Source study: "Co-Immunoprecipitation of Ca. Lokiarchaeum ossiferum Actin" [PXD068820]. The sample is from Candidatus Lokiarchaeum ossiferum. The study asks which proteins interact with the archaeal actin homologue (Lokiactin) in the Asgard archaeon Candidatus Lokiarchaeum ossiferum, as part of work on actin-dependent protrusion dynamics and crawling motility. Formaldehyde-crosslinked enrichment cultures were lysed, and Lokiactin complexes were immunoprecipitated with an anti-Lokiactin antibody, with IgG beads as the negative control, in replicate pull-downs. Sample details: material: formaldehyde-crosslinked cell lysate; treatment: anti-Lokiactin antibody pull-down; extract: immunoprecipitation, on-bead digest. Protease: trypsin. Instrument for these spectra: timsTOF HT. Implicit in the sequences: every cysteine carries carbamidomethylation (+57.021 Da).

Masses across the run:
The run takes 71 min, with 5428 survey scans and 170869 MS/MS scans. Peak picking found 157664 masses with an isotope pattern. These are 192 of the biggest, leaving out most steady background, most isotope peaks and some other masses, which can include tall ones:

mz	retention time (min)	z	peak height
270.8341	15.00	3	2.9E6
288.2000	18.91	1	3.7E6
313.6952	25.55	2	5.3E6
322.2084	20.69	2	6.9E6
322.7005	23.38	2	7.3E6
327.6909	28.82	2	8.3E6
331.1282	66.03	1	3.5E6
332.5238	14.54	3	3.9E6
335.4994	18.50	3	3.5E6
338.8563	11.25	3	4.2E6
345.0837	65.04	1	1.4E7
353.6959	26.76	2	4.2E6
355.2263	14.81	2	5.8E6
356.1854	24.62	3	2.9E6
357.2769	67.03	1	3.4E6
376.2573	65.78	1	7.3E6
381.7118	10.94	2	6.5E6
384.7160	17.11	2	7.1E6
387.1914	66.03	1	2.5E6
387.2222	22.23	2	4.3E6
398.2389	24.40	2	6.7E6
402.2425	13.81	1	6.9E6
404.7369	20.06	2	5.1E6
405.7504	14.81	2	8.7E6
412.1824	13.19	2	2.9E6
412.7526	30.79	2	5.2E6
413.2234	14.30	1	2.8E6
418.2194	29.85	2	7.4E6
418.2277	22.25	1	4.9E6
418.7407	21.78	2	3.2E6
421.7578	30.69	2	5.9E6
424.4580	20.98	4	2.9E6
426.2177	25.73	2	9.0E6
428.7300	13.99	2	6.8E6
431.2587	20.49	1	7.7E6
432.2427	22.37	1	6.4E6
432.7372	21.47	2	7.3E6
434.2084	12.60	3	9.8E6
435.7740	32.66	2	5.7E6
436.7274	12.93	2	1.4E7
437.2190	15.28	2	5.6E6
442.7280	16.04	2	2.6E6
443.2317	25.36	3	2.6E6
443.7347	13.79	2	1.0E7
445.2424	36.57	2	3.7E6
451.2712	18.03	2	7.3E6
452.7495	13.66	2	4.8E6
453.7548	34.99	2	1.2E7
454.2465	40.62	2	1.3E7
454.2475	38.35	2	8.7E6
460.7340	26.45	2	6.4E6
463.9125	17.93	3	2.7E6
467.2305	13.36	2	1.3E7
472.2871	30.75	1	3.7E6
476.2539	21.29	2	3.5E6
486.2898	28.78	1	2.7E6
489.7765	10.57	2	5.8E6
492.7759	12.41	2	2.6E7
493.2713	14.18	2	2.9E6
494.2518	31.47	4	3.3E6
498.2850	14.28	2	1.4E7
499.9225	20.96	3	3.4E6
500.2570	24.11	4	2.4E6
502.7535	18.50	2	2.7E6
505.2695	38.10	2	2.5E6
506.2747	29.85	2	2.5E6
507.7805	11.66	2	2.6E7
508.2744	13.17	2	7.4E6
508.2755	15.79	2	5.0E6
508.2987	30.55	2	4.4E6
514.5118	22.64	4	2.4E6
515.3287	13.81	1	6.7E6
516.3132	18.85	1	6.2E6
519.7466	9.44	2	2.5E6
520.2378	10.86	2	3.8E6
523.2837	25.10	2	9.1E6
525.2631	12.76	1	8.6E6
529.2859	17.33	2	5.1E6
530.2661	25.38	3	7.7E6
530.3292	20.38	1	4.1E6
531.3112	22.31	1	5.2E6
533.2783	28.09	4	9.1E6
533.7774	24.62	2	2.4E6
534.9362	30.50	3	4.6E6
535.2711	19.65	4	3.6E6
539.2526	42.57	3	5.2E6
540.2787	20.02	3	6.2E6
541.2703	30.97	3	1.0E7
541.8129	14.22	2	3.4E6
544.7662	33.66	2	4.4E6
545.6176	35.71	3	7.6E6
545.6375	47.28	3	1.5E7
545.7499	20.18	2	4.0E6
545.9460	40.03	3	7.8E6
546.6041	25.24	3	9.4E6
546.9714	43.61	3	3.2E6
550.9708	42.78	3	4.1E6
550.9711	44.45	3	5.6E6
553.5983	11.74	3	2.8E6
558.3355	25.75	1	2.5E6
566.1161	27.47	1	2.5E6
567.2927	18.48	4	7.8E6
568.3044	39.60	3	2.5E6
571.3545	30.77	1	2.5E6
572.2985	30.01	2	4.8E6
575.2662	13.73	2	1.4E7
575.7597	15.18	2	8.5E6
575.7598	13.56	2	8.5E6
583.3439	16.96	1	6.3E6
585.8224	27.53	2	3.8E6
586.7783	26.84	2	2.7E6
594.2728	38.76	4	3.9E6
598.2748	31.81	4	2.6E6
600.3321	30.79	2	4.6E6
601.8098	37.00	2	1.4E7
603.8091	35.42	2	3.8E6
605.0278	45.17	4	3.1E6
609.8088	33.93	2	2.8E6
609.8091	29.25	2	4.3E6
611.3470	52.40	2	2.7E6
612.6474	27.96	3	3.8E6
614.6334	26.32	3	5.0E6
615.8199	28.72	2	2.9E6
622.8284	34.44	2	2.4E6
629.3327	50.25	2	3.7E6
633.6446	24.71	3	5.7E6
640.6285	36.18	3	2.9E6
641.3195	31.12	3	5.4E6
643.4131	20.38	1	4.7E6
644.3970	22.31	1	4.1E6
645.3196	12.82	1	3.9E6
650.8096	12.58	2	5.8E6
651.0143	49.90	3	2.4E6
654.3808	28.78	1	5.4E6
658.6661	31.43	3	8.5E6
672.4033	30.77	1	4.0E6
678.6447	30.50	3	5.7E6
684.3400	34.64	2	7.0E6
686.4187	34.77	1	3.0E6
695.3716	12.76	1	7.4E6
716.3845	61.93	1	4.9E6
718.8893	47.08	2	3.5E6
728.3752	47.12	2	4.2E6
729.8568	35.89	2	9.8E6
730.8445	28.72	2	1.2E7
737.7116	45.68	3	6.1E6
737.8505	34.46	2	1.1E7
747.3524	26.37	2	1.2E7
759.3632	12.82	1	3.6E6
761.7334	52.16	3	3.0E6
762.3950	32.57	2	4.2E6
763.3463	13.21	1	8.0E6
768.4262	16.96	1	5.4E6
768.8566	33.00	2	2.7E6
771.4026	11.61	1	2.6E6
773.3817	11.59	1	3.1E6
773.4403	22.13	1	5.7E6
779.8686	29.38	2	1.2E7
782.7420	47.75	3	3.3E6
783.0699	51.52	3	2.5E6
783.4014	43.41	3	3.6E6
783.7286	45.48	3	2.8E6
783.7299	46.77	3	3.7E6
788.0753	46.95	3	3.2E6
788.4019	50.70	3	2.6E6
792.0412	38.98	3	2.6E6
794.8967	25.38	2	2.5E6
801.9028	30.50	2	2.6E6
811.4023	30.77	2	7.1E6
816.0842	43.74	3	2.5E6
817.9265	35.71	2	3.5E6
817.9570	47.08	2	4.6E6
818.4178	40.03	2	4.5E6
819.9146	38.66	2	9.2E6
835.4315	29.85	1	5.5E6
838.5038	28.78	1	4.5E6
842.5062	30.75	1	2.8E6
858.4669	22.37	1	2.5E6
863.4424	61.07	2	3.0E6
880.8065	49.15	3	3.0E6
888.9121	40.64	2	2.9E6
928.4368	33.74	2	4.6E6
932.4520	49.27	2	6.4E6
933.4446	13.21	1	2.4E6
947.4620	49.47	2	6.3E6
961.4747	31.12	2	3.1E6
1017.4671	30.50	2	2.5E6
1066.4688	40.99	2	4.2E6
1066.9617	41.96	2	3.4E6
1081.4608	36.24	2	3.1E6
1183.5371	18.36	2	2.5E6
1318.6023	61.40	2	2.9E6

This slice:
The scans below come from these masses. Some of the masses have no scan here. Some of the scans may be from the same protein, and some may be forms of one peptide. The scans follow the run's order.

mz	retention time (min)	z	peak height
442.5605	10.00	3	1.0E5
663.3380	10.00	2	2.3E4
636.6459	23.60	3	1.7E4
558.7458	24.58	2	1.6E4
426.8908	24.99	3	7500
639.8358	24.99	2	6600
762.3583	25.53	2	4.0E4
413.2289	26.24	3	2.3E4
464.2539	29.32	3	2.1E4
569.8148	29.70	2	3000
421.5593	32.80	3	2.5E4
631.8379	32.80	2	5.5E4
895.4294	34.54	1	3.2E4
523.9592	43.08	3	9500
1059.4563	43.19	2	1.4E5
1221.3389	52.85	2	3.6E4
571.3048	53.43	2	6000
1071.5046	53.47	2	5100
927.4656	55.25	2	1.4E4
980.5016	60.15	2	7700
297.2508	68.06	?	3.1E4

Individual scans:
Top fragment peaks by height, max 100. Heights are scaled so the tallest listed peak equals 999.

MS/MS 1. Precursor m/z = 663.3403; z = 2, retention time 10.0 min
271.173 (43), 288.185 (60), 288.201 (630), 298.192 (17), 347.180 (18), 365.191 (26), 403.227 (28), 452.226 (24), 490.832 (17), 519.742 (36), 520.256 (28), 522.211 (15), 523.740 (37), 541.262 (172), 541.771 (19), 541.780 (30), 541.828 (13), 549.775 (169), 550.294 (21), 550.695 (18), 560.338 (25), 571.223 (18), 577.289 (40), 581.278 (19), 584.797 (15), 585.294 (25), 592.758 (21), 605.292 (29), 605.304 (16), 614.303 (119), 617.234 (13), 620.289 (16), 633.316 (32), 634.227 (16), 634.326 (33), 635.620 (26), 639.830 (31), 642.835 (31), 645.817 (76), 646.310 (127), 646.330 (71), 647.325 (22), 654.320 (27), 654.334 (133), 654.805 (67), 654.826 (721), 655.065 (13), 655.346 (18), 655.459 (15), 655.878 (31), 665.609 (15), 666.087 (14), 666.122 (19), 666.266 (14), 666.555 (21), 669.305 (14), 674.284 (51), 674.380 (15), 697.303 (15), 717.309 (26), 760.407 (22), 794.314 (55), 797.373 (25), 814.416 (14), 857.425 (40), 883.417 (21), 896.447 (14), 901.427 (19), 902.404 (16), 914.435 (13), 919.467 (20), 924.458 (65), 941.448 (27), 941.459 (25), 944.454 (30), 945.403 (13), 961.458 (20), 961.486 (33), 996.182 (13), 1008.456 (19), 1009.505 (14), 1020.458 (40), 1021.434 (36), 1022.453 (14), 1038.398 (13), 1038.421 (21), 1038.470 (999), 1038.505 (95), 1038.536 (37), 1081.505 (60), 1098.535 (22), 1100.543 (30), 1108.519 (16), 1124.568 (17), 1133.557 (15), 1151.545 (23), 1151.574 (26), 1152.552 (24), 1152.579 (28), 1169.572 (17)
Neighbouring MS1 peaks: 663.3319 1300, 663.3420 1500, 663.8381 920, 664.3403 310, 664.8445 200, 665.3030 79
Candidate peptides:
1) VQHSNSNRDLR, confident, 98%
Assignments:
- 271.173: y2-NH3
- 288.201: y2
- 347.180: b3-H2O
- 365.191: b3
- 403.227: y3
- 452.226: b4
- 519.742: b9²⁺
- 541.262: y9-NH3²⁺
- 549.775: y9²⁺
- 605.292: y10-NH3²⁺
- 654.334: precursor-H2O²⁺
- 654.826: precursor-NH3²⁺
- 760.407: y6
- 857.425: y7-NH3
- 944.454: y8-NH3
- 961.486: y8
- 1020.458: b9-H2O
- 1021.434: b9-NH3
- 1038.470: b9
- 1081.505: y9-NH3
- 1098.535: y9
- 1133.557: b10-H2O
- 1151.545: b10
- 1152.552: b10 M+1

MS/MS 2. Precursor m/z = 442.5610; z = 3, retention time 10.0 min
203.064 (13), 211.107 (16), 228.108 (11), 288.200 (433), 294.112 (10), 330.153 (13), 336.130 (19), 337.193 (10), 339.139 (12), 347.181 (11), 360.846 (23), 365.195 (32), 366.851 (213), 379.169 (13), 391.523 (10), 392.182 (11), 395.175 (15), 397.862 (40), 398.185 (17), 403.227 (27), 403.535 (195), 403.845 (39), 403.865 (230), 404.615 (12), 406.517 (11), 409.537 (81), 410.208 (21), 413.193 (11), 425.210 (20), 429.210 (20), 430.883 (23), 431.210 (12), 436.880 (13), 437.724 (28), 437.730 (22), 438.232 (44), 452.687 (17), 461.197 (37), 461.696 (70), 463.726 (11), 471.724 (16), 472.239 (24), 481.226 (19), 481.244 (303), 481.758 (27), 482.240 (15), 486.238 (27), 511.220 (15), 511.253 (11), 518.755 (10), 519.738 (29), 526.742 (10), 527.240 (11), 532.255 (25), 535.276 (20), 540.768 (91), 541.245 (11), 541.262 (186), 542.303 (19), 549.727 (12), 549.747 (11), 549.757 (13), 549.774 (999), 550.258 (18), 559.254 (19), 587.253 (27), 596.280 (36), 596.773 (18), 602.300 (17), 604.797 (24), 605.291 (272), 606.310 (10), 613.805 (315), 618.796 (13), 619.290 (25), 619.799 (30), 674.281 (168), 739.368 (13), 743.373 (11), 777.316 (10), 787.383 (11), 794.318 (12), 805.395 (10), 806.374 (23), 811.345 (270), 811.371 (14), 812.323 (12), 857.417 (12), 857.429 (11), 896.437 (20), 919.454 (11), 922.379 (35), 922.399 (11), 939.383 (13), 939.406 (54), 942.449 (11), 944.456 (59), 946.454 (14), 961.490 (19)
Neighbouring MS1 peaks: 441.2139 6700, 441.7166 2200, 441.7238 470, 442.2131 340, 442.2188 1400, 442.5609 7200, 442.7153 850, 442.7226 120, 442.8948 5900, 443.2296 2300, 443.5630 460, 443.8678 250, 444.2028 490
Same neutral mass as scan 1, in a different charge state and at about the same time. The peaks in common include scan 1's b3, b9²⁺, y2, y3, y8 and y9²⁺.
Candidate peptides:
1) VQHSNSNRDLR, confident, 99%
Assignments:
- 211.107: b2-NH3
- 288.200: y2
- 337.193: y5²⁺
- 339.139: HSN internal
- 347.181: b3-H2O
- 365.195: b3
- 366.851: y9³⁺
- 403.227: y3
- 409.537: y10³⁺
- 429.210: y7-NH3²⁺
- 436.880: precursor-NH3³⁺
- 437.730: y7²⁺
- 472.239: y8-H2O²⁺
- 481.244: y8²⁺
- 511.220: b9-NH3²⁺
- 519.738: b9²⁺
- 540.768: y9-H2O²⁺
- 541.262: y9-NH3²⁺
- 542.303: y4-NH3
- 549.774: y9²⁺
- 604.797: y10-H2O²⁺
- 605.291: y10-NH3²⁺
- 613.805: y10²⁺
- 743.373: y6-NH3
- 857.417: y7-NH3
- 944.456: y8-NH3
- 961.490: y8

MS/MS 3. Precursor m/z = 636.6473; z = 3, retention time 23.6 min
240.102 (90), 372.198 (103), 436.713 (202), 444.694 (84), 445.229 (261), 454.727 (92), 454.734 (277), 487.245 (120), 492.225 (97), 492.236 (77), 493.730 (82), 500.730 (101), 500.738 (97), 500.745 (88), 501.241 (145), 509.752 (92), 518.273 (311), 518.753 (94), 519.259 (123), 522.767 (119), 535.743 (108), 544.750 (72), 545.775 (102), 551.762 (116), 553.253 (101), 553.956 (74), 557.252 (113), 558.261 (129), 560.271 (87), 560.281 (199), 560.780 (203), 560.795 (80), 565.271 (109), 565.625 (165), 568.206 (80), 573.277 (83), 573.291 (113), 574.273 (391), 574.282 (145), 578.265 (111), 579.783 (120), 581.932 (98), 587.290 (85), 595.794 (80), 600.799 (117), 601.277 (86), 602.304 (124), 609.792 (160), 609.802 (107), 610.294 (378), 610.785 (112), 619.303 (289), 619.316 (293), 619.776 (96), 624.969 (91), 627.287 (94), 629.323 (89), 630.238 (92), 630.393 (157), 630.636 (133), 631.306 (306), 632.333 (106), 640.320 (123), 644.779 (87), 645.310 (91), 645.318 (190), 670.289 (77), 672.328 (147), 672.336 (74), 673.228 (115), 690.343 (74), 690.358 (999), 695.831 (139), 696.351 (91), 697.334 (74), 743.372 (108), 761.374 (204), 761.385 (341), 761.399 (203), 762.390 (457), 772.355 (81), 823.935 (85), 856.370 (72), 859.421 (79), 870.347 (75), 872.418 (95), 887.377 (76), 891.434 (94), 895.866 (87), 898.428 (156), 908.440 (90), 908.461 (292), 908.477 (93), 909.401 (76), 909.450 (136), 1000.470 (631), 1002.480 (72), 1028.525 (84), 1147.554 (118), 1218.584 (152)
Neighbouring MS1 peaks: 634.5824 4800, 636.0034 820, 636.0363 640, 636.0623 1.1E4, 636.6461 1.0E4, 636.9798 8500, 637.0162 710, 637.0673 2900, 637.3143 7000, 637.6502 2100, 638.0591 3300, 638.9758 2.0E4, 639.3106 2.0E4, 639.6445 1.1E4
Candidate peptides:
1) LTREEQDQFAATSQQR, probable, 90%
Assignments:
- 372.198: y7-H2O²⁺
- 436.713: b7²⁺
- 454.734: y8²⁺
- 492.225: b8-NH3²⁺
- 500.738: b8²⁺
- 501.241: y4-NH3
- 509.752: y9-H2O²⁺
- 518.273: y4
- 518.753: y9²⁺
- 565.271: b9-H2O²⁺
- 574.273: b9²⁺
- 601.277: b10-NH3²⁺
- 609.792: b10²⁺
- 619.316: y5
- 629.323: b5
- 630.636: precursor-H2O³⁺
- 631.306: y11-H2O²⁺
- 645.310: b11²⁺
- 672.336: y6-H2O
- 690.358: y6
- 695.831: b12²⁺
- 743.372: y7-H2O
- 761.385: y7
- 872.418: b7
- 891.434: y8-NH3
- 908.461: y8
- 1000.470: b8
- 1147.554: b9
- 1218.584: b10

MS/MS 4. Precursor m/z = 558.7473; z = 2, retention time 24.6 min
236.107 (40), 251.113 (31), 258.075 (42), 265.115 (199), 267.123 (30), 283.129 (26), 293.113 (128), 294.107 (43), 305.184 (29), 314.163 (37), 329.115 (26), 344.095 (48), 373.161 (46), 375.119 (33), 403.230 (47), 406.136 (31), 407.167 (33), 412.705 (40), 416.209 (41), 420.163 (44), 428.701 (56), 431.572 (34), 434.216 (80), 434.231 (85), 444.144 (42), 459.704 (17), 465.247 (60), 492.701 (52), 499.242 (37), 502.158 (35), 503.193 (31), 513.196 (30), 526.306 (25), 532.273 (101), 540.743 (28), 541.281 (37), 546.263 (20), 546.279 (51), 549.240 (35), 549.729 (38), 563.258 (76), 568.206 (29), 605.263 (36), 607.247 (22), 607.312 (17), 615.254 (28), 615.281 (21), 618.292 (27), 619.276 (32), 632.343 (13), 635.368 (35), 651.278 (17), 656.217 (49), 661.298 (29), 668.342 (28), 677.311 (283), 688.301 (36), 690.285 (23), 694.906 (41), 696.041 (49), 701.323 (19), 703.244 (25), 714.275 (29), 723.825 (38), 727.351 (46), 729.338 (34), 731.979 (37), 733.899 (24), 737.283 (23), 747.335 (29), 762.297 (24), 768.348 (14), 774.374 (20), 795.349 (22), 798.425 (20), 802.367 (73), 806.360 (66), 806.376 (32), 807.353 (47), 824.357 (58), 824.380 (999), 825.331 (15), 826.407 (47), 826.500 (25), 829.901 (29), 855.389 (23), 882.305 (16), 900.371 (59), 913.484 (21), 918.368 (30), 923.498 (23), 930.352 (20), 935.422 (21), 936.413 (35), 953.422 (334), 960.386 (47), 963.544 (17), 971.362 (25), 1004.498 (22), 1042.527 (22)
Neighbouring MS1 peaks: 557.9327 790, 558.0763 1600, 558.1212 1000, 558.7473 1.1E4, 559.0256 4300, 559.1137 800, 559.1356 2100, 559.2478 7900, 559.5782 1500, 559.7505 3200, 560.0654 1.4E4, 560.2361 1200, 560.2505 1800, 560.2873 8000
Candidate peptides:
1) YEFNEESAK, confident, 99%
Assignments:
- 293.113: b2
- 305.184: y3
- 677.311: y6
- 807.353: y7-NH3
- 824.380: y7
- 953.422: y8

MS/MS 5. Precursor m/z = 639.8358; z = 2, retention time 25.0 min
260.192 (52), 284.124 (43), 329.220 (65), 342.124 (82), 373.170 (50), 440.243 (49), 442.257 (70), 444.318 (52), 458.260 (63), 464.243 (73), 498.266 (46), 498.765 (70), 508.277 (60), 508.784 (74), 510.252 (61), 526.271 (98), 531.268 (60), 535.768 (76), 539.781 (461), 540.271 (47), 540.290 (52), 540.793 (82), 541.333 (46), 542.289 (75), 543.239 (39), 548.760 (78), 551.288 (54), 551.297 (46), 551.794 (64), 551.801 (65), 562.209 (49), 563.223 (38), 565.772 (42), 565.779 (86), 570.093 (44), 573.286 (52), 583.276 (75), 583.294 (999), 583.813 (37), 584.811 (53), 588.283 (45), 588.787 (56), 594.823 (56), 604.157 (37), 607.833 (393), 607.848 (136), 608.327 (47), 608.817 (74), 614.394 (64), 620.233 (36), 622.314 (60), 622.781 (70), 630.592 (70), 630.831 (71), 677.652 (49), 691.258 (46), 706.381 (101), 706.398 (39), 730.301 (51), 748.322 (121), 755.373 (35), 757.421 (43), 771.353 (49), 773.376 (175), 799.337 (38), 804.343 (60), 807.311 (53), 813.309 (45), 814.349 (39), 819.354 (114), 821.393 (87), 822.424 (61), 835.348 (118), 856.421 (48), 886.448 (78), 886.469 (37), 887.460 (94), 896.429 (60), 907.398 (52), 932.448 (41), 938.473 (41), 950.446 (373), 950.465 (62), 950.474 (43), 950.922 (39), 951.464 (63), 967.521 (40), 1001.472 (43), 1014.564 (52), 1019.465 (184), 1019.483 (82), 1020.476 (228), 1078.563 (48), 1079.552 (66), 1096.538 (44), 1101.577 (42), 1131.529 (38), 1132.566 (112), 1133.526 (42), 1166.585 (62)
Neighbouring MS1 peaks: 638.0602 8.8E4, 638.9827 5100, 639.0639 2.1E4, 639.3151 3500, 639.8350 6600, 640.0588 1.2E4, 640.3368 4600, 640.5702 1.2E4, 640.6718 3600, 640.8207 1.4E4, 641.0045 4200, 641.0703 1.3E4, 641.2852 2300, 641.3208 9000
Candidate peptides:
1) ISKEDM(+15.99)DLAIK, confident, 99%
Assignments:
- 260.192: y2
- 329.220: b3
- 373.170: KED internal
- 440.243: b4-H2O
- 444.318: y4
- 458.260: b4
- 531.268: y9-NH3²⁺
- 539.781: y9²⁺
- 541.333: y5-H2O
- 551.288: y10-CH4SO²⁺
- 551.794: y10-CH4SO²⁺ M+1
- 573.286: b5
- 583.294: y10²⁺
- 607.833: precursor-CH4SO²⁺
- 630.831: precursor-H2O²⁺
- 706.381: y6
- 771.353: b7-CH4SO
- 821.393: y7
- 835.348: b7
- 886.448: y8-CH4SO
- 932.448: y8-H2O
- 950.446: y8
- 1001.472: b9-H2O
- 1019.465: b9
- 1020.476: b9 M+1
- 1078.563: y9
- 1101.577: y10-CH4SO
- 1132.566: b10

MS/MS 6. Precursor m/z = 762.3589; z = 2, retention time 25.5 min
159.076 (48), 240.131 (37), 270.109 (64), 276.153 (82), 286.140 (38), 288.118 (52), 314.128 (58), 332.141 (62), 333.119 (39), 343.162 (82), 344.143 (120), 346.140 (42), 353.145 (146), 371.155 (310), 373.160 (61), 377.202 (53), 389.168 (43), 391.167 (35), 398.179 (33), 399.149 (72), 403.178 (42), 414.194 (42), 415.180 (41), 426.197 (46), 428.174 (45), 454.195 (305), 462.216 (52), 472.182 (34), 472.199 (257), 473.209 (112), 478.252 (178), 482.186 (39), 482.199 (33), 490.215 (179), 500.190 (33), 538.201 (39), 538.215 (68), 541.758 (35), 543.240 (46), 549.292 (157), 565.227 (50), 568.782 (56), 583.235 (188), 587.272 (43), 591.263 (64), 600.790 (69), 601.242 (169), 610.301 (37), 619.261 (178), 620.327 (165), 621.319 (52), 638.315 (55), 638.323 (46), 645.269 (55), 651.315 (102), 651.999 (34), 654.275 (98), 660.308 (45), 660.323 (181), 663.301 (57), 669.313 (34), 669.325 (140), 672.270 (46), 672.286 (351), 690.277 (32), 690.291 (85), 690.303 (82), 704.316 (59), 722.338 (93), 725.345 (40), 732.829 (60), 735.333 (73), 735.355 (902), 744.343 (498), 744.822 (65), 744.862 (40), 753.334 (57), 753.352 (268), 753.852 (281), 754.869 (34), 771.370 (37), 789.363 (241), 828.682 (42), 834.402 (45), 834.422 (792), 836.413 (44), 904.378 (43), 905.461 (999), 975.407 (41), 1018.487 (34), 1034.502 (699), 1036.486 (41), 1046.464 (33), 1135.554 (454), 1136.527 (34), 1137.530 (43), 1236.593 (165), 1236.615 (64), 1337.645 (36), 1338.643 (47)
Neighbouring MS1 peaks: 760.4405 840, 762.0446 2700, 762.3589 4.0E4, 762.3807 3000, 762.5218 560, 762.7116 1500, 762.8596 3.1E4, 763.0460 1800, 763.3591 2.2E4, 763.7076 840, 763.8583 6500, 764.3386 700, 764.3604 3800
Candidate peptides:
1) GETTTEAVDAATTEK, likely, 75%
Assignments:
- 159.076: a2
- 270.109: b3-H2O
- 276.153: y2
- 286.140: AVD internal
- 288.118: b3
- 371.155: b4-H2O
- 377.202: y3
- 389.168: b4
- 415.180: EAVD internal
- 462.216: a5
- 472.199: b5-H2O
- 478.252: y4
- 490.215: b5
- 549.292: y5
- 591.263: a6
- 601.242: b6-H2O
- 619.261: b6
- 620.327: y6
- 660.323: y13-H2O²⁺
- 669.325: y13²⁺
- 672.286: b7-H2O
- 690.291: b7
- 725.345: y14-NH3²⁺
- 735.355: y7
- 753.352: precursor-H2O²⁺
- 753.852: precursor-NH3²⁺
- 789.363: b8
- 834.422: y8
- 904.378: b9
- 905.461: y9
- 975.407: b10
- 1034.502: y10
- 1046.464: b11
- 1135.554: y11
- 1236.593: y12
- 1337.645: y13
- 1338.643: y13 M+1

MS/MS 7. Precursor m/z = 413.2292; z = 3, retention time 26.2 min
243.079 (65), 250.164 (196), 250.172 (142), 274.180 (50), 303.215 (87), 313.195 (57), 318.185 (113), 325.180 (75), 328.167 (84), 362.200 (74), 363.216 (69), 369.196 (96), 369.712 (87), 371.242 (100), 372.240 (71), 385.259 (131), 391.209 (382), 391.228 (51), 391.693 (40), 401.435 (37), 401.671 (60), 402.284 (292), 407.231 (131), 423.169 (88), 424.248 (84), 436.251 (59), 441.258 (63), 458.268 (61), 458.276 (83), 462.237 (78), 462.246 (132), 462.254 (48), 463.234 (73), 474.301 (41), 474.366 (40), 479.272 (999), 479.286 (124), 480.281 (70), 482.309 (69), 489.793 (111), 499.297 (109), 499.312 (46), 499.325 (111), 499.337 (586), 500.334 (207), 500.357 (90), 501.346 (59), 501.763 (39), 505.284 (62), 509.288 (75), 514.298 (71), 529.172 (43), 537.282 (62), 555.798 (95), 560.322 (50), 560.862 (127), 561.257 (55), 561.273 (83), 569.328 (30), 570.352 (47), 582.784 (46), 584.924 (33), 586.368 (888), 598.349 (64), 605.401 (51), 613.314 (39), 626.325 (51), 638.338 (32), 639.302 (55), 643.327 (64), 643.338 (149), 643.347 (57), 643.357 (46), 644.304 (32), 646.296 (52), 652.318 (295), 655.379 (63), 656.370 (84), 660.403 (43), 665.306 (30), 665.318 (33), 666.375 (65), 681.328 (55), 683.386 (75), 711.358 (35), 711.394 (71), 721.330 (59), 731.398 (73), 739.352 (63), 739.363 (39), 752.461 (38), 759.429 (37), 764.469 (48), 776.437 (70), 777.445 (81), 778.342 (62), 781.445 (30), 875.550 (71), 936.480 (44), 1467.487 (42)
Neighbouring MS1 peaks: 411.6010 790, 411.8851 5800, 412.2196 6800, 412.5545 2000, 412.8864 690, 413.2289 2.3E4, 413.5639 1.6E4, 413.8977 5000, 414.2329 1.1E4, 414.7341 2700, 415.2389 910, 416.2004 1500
Candidate peptides:
1) RSFAW(+3.99)SPVRK, probable, 90%
Assignments:
- 250.172: y4²⁺
- 303.215: y2
- 363.216: a3
- 385.259: y3-NH3
- 391.209: b3
- 402.284: y3
- 407.231: precursor-H2O³⁺
- 424.248: y7²⁺
- 462.246: b4
- 482.309: y4-NH3
- 499.337: y4
- 537.282: b9-H2O²⁺
- 586.368: y5
- 652.318: b5
- 711.358: a6
- 739.352: b6
- 776.437: y6

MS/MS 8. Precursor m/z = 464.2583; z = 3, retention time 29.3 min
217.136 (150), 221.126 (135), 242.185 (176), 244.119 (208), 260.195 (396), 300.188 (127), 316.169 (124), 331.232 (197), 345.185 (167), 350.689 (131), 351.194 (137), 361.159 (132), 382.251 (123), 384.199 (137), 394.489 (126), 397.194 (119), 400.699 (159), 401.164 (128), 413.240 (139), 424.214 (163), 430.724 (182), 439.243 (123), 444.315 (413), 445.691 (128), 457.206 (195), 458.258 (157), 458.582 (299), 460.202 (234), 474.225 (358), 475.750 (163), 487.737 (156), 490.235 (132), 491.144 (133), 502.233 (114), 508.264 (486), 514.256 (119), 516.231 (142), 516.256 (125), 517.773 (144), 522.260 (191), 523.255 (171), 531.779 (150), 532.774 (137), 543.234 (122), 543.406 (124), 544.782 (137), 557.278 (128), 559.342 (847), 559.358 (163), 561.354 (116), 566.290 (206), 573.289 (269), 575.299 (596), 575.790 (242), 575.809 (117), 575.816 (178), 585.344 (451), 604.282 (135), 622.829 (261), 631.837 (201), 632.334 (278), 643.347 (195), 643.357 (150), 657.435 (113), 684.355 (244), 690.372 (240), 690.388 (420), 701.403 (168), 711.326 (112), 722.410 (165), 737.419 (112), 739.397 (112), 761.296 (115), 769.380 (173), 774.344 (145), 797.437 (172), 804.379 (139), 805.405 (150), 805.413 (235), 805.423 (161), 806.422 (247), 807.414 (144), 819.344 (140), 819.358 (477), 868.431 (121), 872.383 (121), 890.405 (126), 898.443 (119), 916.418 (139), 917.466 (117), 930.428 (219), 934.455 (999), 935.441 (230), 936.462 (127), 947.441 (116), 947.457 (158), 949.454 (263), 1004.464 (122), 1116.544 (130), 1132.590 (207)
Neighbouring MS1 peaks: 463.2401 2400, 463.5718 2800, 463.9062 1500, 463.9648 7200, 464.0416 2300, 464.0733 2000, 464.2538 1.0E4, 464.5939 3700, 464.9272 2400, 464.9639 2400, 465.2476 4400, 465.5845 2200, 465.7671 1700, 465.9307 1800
Against scan 5, this peptide measures about 112.10 Da heavier. Recurring here: that scan's y2 and y4. Moved by the same mass: that scan's b7 to 947.457 (b8 here).
Candidate peptides:
1) KISKEDMDLAIK, confident, 99%
Assignments:
- 242.185: b2
- 260.195: y2
- 331.232: y3
- 351.194: b6²⁺
- 413.240: DLAI internal
- 444.315: y4
- 458.258: precursor-H2O³⁺
- 458.582: precursor-NH3³⁺
- 460.202: SKED internal
- 474.225: b8²⁺
- 491.144: EDMD internal
- 522.260: b9-NH3²⁺
- 523.255: y9-NH3²⁺
- 531.779: y9²⁺
- 557.278: b10-H2O²⁺
- 559.342: y5
- 566.290: b10²⁺
- 575.299: y10²⁺
- 622.829: b11²⁺
- 631.837: y11²⁺
- 632.334: y11²⁺ M+1
- 684.355: b6-NH3
- 690.388: y6
- 805.413: y7
- 930.428: b8-NH3
- 934.455: y8
- 947.457: b8

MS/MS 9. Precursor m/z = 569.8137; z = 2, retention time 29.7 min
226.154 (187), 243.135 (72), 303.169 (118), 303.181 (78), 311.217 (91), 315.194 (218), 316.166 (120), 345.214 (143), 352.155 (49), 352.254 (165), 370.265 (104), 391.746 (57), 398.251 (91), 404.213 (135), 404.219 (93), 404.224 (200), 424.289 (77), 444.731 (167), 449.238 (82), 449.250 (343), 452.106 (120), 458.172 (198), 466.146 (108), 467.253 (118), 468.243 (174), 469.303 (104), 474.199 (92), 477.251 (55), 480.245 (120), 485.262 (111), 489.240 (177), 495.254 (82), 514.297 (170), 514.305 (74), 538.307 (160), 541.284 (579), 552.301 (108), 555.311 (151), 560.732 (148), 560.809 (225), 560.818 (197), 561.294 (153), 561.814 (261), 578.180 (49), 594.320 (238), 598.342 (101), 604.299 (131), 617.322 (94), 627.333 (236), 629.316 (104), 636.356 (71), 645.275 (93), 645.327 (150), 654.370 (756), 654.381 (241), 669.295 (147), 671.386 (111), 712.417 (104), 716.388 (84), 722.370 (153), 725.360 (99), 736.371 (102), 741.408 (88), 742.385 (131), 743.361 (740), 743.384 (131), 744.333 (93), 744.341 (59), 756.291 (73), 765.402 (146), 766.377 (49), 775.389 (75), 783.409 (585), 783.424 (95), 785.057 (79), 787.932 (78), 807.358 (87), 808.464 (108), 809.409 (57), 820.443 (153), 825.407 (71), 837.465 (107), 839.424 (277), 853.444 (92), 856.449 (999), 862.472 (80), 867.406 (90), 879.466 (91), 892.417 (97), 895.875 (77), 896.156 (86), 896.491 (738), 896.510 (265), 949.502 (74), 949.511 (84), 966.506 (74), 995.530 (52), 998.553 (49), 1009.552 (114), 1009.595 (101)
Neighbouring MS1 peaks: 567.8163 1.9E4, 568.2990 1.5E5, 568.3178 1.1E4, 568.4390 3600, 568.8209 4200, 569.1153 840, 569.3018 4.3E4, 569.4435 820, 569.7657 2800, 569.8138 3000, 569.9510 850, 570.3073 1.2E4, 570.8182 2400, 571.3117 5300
Candidate peptides:
1) EILELHTQR, confident, 99%
Assignments:
- 243.135: b2
- 303.181: y2
- 404.224: y3
- 467.253: b4-H2O
- 469.303: ILEL internal
- 485.262: b4
- 541.284: y4
- 560.809: precursor-H2O²⁺
- 561.294: precursor-NH3²⁺
- 598.342: b5
- 636.356: y5-H2O
- 654.370: y5
- 765.402: y6-H2O
- 766.377: y6-NH3
- 783.409: y6
- 879.466: y7-NH3
- 896.491: y7
- 1009.595: y8

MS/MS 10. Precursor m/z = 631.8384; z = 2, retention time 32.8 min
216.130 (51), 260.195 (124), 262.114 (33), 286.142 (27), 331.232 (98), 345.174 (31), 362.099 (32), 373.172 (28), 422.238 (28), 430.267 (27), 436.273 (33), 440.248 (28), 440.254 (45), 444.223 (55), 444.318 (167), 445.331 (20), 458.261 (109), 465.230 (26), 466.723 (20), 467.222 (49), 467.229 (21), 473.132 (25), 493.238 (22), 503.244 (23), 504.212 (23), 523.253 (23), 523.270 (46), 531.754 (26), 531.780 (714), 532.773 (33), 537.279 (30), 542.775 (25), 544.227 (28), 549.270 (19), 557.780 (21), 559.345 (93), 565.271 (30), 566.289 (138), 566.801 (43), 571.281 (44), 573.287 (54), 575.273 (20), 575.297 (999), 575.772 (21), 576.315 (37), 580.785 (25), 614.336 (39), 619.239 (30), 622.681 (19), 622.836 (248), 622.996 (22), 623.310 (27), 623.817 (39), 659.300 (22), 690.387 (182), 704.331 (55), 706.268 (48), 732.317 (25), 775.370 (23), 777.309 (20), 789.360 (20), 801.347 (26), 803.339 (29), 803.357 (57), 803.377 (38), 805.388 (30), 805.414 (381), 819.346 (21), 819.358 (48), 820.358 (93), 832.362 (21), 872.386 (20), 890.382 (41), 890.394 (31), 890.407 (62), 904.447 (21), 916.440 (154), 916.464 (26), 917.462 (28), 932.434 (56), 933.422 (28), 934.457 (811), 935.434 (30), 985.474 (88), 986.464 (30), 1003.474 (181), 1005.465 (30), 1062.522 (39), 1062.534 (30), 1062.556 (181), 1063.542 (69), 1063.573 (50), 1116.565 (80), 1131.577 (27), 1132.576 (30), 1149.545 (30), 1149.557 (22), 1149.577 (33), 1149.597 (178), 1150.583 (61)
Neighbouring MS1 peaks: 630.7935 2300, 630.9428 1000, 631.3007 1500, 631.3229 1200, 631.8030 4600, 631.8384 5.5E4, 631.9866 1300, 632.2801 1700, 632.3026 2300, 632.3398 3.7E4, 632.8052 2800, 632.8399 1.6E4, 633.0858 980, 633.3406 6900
Compared with scan 5, the neutral mass is about 15.99 Da lighter. The peaks in common include that scan's b4, b5, y2 and y4. Moved by the same mass: that scan's b7 to 819.358, b9 to 1003.474, b10 to 1116.565, y6 to 690.387, y7 to 805.414.
Candidate peptides:
1) ISKEDMDLAIK, confident, 99%
Assignments:
- 260.195: y2
- 331.232: y3
- 362.099: DMD internal
- 373.172: KED internal
- 430.267: a4
- 440.248: b4-H2O
- 444.318: y4
- 458.261: b4
- 466.723: b8²⁺
- 467.229: b8²⁺ M+1
- 493.238: b9-H2O²⁺
- 504.212: KEDM internal
- 523.270: y9-NH3²⁺
- 531.780: y9²⁺
- 559.345: y5
- 566.289: y10-H2O²⁺
- 573.287: b5
- 575.297: y10²⁺
- 622.836: precursor-H2O²⁺
- 690.387: y6
- 704.331: b6
- 801.347: b7-H2O
- 805.414: y7
- 819.358: b7
- 904.447: a8
- 916.440: y8-H2O
- 932.434: b8
- 934.457: y8
- 985.474: b9-H2O
- 986.464: b9-NH3
- 1003.474: b9
- 1062.556: y9
- 1116.565: b10
- 1131.577: y10-H2O
- 1132.576: y10-NH3
- 1149.577: y10

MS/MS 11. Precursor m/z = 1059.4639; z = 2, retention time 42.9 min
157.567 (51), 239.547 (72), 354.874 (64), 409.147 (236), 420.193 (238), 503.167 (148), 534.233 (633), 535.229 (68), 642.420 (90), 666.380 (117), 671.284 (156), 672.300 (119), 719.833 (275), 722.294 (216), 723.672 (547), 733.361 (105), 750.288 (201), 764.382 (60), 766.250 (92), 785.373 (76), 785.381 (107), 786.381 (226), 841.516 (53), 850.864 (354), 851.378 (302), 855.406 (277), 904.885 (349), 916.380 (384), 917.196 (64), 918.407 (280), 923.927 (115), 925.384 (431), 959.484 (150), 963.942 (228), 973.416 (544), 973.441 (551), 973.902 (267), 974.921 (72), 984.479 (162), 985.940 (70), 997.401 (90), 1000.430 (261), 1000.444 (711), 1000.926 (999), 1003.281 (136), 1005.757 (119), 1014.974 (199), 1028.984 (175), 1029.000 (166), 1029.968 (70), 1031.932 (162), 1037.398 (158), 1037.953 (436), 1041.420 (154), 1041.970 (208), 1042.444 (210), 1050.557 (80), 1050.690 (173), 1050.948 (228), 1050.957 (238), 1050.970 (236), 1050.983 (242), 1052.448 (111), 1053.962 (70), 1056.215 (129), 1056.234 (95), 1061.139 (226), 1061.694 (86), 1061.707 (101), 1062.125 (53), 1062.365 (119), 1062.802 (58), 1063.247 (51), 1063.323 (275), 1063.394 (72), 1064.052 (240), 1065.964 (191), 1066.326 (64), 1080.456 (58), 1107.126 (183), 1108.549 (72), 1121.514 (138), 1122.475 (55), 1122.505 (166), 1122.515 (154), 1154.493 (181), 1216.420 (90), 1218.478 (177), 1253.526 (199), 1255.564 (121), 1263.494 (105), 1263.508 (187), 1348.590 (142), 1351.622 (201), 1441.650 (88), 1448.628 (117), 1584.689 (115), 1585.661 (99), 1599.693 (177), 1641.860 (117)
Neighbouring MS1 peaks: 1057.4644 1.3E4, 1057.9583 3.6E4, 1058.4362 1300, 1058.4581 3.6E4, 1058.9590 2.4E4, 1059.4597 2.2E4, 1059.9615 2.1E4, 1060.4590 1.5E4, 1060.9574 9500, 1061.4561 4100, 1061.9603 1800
Candidate peptides:
1) GDVFTCSVMHEALHNHYT, confident, 99%
Assignments:
- 420.193: y3
- 534.233: y4
- 671.284: y5
- 719.833: y12²⁺
- 855.406: y7
- 918.407: b16²⁺
- 973.441: y16²⁺
- 997.401: b9
- 1050.948: precursor-NH3²⁺
- 1121.514: y9
- 1122.515: y9 M+1
- 1263.508: b11
- 1351.622: y11
- 1584.689: b14

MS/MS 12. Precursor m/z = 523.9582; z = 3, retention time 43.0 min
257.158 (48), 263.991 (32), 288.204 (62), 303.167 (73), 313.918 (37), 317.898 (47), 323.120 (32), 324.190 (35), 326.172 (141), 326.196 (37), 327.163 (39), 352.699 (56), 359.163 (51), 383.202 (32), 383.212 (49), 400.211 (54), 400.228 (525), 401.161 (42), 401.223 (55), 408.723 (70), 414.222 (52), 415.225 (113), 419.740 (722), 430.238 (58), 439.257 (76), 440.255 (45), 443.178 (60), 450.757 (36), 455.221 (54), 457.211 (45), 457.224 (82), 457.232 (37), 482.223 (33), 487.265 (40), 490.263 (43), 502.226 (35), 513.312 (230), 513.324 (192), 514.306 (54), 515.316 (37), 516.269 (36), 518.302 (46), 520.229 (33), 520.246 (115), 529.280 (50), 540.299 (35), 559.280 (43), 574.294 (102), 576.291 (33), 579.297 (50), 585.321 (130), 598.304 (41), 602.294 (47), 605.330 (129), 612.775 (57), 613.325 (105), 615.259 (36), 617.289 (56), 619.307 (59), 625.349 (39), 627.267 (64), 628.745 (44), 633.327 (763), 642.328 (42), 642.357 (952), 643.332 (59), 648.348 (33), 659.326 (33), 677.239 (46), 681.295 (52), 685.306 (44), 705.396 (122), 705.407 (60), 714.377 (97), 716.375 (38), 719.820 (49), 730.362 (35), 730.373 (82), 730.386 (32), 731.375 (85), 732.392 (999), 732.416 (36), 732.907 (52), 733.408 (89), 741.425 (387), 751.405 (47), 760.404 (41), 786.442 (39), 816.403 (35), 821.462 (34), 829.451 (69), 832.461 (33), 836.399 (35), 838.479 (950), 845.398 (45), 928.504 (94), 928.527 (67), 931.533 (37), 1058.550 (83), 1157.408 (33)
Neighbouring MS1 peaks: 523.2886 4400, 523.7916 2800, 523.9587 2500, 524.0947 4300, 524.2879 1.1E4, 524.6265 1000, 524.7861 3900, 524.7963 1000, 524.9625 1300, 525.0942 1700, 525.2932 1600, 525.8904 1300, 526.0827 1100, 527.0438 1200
Candidate peptides:
1) FKDEIVPVEIPQR, confident, 99%
Assignments:
- 257.158: y4²⁺
- 326.172: PVE internal
- 383.202: y3-NH3
- 400.228: y3
- 415.225: b7²⁺
- 419.740: y7²⁺
- 439.257: EIVP internal
- 502.226: b4-H2O
- 513.312: y4
- 520.246: b4
- 529.280: b9²⁺
- 605.330: a5
- 625.349: b11-H2O²⁺
- 633.327: b5
- 642.357: y5
- 714.377: b6-H2O
- 732.392: b6
- 741.425: y6
- 821.462: y7-NH3
- 829.451: b7
- 838.479: y7
- 928.504: b8

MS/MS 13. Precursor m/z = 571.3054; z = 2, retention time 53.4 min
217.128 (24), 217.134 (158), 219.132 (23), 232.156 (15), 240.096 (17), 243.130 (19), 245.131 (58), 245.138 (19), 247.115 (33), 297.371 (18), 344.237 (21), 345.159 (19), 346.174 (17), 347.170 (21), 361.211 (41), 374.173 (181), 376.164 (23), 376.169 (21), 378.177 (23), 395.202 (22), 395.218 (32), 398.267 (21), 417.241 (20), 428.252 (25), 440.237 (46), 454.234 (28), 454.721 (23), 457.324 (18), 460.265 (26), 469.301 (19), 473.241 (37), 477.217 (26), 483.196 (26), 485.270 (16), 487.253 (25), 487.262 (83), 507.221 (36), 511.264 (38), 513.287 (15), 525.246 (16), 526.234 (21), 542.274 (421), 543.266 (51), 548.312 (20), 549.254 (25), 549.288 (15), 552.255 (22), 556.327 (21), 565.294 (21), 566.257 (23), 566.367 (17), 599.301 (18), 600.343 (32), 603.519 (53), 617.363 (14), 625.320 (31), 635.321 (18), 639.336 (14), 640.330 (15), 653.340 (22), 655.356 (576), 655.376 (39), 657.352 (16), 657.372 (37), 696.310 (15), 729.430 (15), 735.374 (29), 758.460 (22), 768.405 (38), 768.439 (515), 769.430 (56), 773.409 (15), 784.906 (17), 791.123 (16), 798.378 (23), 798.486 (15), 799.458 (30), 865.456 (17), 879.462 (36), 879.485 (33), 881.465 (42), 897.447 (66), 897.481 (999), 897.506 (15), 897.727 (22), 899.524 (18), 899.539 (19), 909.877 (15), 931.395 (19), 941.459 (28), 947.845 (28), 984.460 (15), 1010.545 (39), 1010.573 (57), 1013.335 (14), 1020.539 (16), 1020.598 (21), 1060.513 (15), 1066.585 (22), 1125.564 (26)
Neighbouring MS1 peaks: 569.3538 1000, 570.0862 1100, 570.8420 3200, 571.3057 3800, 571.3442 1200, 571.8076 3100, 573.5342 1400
Candidate peptides:
1) MIEIIFYGR, confident, 99%
Assignments:
- 217.134: a2
- 245.131: b2
- 346.174: a3
- 374.173: b3
- 378.177: y3-NH3
- 395.202: y3
- 440.237: y7-H2O²⁺
- 469.301: IEII internal
- 487.262: b4
- 525.246: y4-NH3
- 542.274: y4
- 600.343: b5
- 655.356: y5
- 768.439: y6
- 879.462: y7-H2O
- 897.481: y7
- 1010.573: y8

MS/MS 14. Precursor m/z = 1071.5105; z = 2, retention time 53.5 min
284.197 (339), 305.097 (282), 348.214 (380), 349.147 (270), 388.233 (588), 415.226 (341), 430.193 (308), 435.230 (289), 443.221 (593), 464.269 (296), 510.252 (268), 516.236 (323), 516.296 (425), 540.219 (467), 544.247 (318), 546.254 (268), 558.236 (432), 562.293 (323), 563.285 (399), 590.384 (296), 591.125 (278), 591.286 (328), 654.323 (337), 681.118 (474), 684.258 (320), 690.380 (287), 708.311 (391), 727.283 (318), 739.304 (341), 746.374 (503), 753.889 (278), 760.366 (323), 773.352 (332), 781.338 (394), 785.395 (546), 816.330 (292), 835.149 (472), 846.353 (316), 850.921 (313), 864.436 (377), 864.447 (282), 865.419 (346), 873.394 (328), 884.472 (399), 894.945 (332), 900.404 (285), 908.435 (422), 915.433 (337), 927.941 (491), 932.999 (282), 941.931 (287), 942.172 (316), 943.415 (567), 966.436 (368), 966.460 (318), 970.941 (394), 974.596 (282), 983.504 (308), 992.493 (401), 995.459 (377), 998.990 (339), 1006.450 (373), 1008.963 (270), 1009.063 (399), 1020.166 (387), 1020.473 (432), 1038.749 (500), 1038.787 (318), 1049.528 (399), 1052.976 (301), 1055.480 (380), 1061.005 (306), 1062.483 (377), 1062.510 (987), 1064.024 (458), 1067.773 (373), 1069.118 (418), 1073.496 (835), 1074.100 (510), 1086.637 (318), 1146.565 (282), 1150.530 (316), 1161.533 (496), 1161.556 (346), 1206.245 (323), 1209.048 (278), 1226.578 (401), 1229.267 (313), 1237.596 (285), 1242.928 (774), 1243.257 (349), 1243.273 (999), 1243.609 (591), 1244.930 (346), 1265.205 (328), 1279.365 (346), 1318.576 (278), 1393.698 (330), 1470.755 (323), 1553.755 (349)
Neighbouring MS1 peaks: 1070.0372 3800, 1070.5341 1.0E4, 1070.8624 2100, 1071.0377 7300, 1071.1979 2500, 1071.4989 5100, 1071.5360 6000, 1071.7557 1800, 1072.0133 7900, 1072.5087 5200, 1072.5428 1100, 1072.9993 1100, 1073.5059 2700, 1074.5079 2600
Candidate peptides:
1) VDEVFMGCVLQAGYGQGVGR, possible, 40%
Assignments:
- 388.233: y4
- 443.221: b4
- 516.296: y5
- 864.436: y9
- 992.493: y10
- 1062.510: precursor-H2O²⁺
- 1150.530: b10

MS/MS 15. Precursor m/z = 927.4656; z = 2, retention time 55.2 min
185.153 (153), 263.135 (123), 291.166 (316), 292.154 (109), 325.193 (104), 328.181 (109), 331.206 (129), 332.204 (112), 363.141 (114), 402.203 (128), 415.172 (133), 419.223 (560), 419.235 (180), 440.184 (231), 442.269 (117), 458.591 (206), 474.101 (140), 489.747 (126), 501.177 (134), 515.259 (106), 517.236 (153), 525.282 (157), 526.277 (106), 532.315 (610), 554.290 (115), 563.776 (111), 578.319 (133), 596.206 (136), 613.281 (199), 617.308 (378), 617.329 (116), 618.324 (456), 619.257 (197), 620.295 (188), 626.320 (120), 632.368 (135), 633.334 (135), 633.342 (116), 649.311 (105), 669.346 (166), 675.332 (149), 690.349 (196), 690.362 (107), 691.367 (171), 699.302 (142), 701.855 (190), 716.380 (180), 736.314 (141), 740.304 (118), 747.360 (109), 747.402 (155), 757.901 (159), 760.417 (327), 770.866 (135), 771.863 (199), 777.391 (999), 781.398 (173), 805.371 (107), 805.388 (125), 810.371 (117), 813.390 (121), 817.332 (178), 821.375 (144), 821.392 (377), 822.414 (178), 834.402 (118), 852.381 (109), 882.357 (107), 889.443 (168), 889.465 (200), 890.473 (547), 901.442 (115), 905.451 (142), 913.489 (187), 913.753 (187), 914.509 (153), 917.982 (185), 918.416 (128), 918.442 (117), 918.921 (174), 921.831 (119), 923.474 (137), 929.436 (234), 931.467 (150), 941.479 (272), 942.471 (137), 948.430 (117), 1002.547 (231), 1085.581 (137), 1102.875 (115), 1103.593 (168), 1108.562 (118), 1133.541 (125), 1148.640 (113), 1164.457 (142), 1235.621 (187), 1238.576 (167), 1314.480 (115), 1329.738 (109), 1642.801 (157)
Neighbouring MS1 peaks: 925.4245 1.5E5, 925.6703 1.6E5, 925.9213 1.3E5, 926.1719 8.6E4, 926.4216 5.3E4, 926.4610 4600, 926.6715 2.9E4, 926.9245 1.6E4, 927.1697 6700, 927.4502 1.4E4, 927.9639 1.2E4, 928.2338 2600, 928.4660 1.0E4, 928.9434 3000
Candidate peptides:
1) IVYDEMTLEEVIQSGK, confident, 99%
Assignments:
- 291.166: y3
- 402.203: y4-NH3
- 419.223: y4
- 532.315: y5
- 620.295: b5
- 760.417: y7
- 821.392: y14²⁺
- 852.381: b7
- 889.465: y8
- 918.442: precursor-H2O²⁺
- 1002.547: y9
- 1085.581: y10-H2O
- 1103.593: y10

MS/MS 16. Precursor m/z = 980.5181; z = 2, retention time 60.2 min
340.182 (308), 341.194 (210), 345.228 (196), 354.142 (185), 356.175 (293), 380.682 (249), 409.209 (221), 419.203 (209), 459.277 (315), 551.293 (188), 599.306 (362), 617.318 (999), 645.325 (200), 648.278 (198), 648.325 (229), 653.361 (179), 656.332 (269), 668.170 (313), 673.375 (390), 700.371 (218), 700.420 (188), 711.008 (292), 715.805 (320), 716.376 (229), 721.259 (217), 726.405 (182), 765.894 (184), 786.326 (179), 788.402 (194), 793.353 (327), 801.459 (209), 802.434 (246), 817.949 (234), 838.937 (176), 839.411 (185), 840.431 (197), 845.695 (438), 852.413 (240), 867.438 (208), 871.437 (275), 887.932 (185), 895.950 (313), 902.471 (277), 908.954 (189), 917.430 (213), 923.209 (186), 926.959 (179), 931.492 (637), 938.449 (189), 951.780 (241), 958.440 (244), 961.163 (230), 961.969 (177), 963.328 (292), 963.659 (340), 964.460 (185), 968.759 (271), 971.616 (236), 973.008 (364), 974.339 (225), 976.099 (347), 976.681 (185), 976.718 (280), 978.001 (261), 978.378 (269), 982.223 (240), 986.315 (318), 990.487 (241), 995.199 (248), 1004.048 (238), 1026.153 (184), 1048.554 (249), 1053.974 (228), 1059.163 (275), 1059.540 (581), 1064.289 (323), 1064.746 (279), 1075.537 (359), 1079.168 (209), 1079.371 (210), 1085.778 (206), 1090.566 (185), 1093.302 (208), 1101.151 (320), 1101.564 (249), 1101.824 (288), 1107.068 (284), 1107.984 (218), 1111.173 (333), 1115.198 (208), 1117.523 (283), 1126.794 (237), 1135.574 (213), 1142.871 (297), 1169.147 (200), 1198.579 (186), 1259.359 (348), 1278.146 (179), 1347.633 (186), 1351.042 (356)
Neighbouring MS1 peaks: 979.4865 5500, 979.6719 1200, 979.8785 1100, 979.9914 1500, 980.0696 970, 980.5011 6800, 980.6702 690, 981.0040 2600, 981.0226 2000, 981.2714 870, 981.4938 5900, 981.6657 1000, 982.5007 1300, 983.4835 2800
Candidate peptides:
1) LGIFGGQDLEETIQNGIR, probable, 90%
Assignments:
- 345.228: y3
- 459.277: y4
- 673.375: b7
- 700.420: y6
- 788.402: b8
- 801.459: y7
- 838.937: y15²⁺
- 1059.540: y9

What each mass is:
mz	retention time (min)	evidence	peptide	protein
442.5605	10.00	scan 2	VQHSNSNRDLR	-
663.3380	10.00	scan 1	VQHSNSNRDLR	-
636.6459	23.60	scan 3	LTREEQDQFAATSQQR	3-ketoacyl-CoA thiolase (A0ABY6HTA3)
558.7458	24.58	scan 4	YEFNEESAK	ATP-binding protein (A0ABY6HY34)
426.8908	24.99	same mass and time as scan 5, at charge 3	ISKEDM(+15.99)DLAIK	Archaeal histone A (A0ABY6HML1)
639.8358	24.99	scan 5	ISKEDM(+15.99)DLAIK	Archaeal histone A (A0ABY6HML1)
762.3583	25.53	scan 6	GETTTEAVDAATTEK (uncertain)	-
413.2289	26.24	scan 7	RSFAW(+3.99)SPVRK	Archaeal histone A (A0ABY6HML1)
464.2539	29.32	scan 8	KISKEDMDLAIK	Archaeal histone A (A0ABY6HML1)
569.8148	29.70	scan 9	EILELHTQR	Trehalose/maltose import ATP-binding protein MalK (A0ABY6HQ13)
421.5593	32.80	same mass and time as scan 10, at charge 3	ISKEDMDLAIK	Archaeal histone A (A0ABY6HML1)
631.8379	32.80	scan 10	ISKEDMDLAIK	Archaeal histone A (A0ABY6HML1)
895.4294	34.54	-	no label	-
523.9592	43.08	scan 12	FKDEIVPVEIPQR	3-ketoacyl-CoA thiolase (A0ABY6HTA3)
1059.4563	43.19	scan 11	GDVFTCSVMHEALHNHYT	-
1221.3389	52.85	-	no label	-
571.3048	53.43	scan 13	MIEIIFYGR	pyruvate synthase (A0ABY6HTW7)
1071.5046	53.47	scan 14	VDEVFMGCVLQAGYGQGVGR (only a guess)	3-ketoacyl-CoA thiolase (A0ABY6HTA3), if the peptide is right
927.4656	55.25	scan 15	IVYDEMTLEEVIQSGK	ATP-binding protein (A0ABY6HY34)
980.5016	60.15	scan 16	LGIFGGQDLEETIQNGIR	ATP-binding protein (A0ABY6HY34)
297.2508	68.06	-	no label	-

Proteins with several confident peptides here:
- Scans 3 and 12: 2 peptides of 3-ketoacyl-CoA thiolase (NEF87_002392, A0ABY6HTA3). These scans cover residues 170-185 and 195-207 of its 392 residues. Scan 14 may belong here too.
- Scans 4, 15 and 16: 3 peptides of ATP-binding protein (NEF87_004730, A0ABY6HY34). These scans cover residues 159-176, 379-394 and 556-564 of its 626 residues.
- Scans 5, 7, 8 and 10: 3 peptides of Archaeal histone A (NEF87_000915, A0ABY6HML1). These scans cover residues 6-15 and 59-70 of its 72 residues.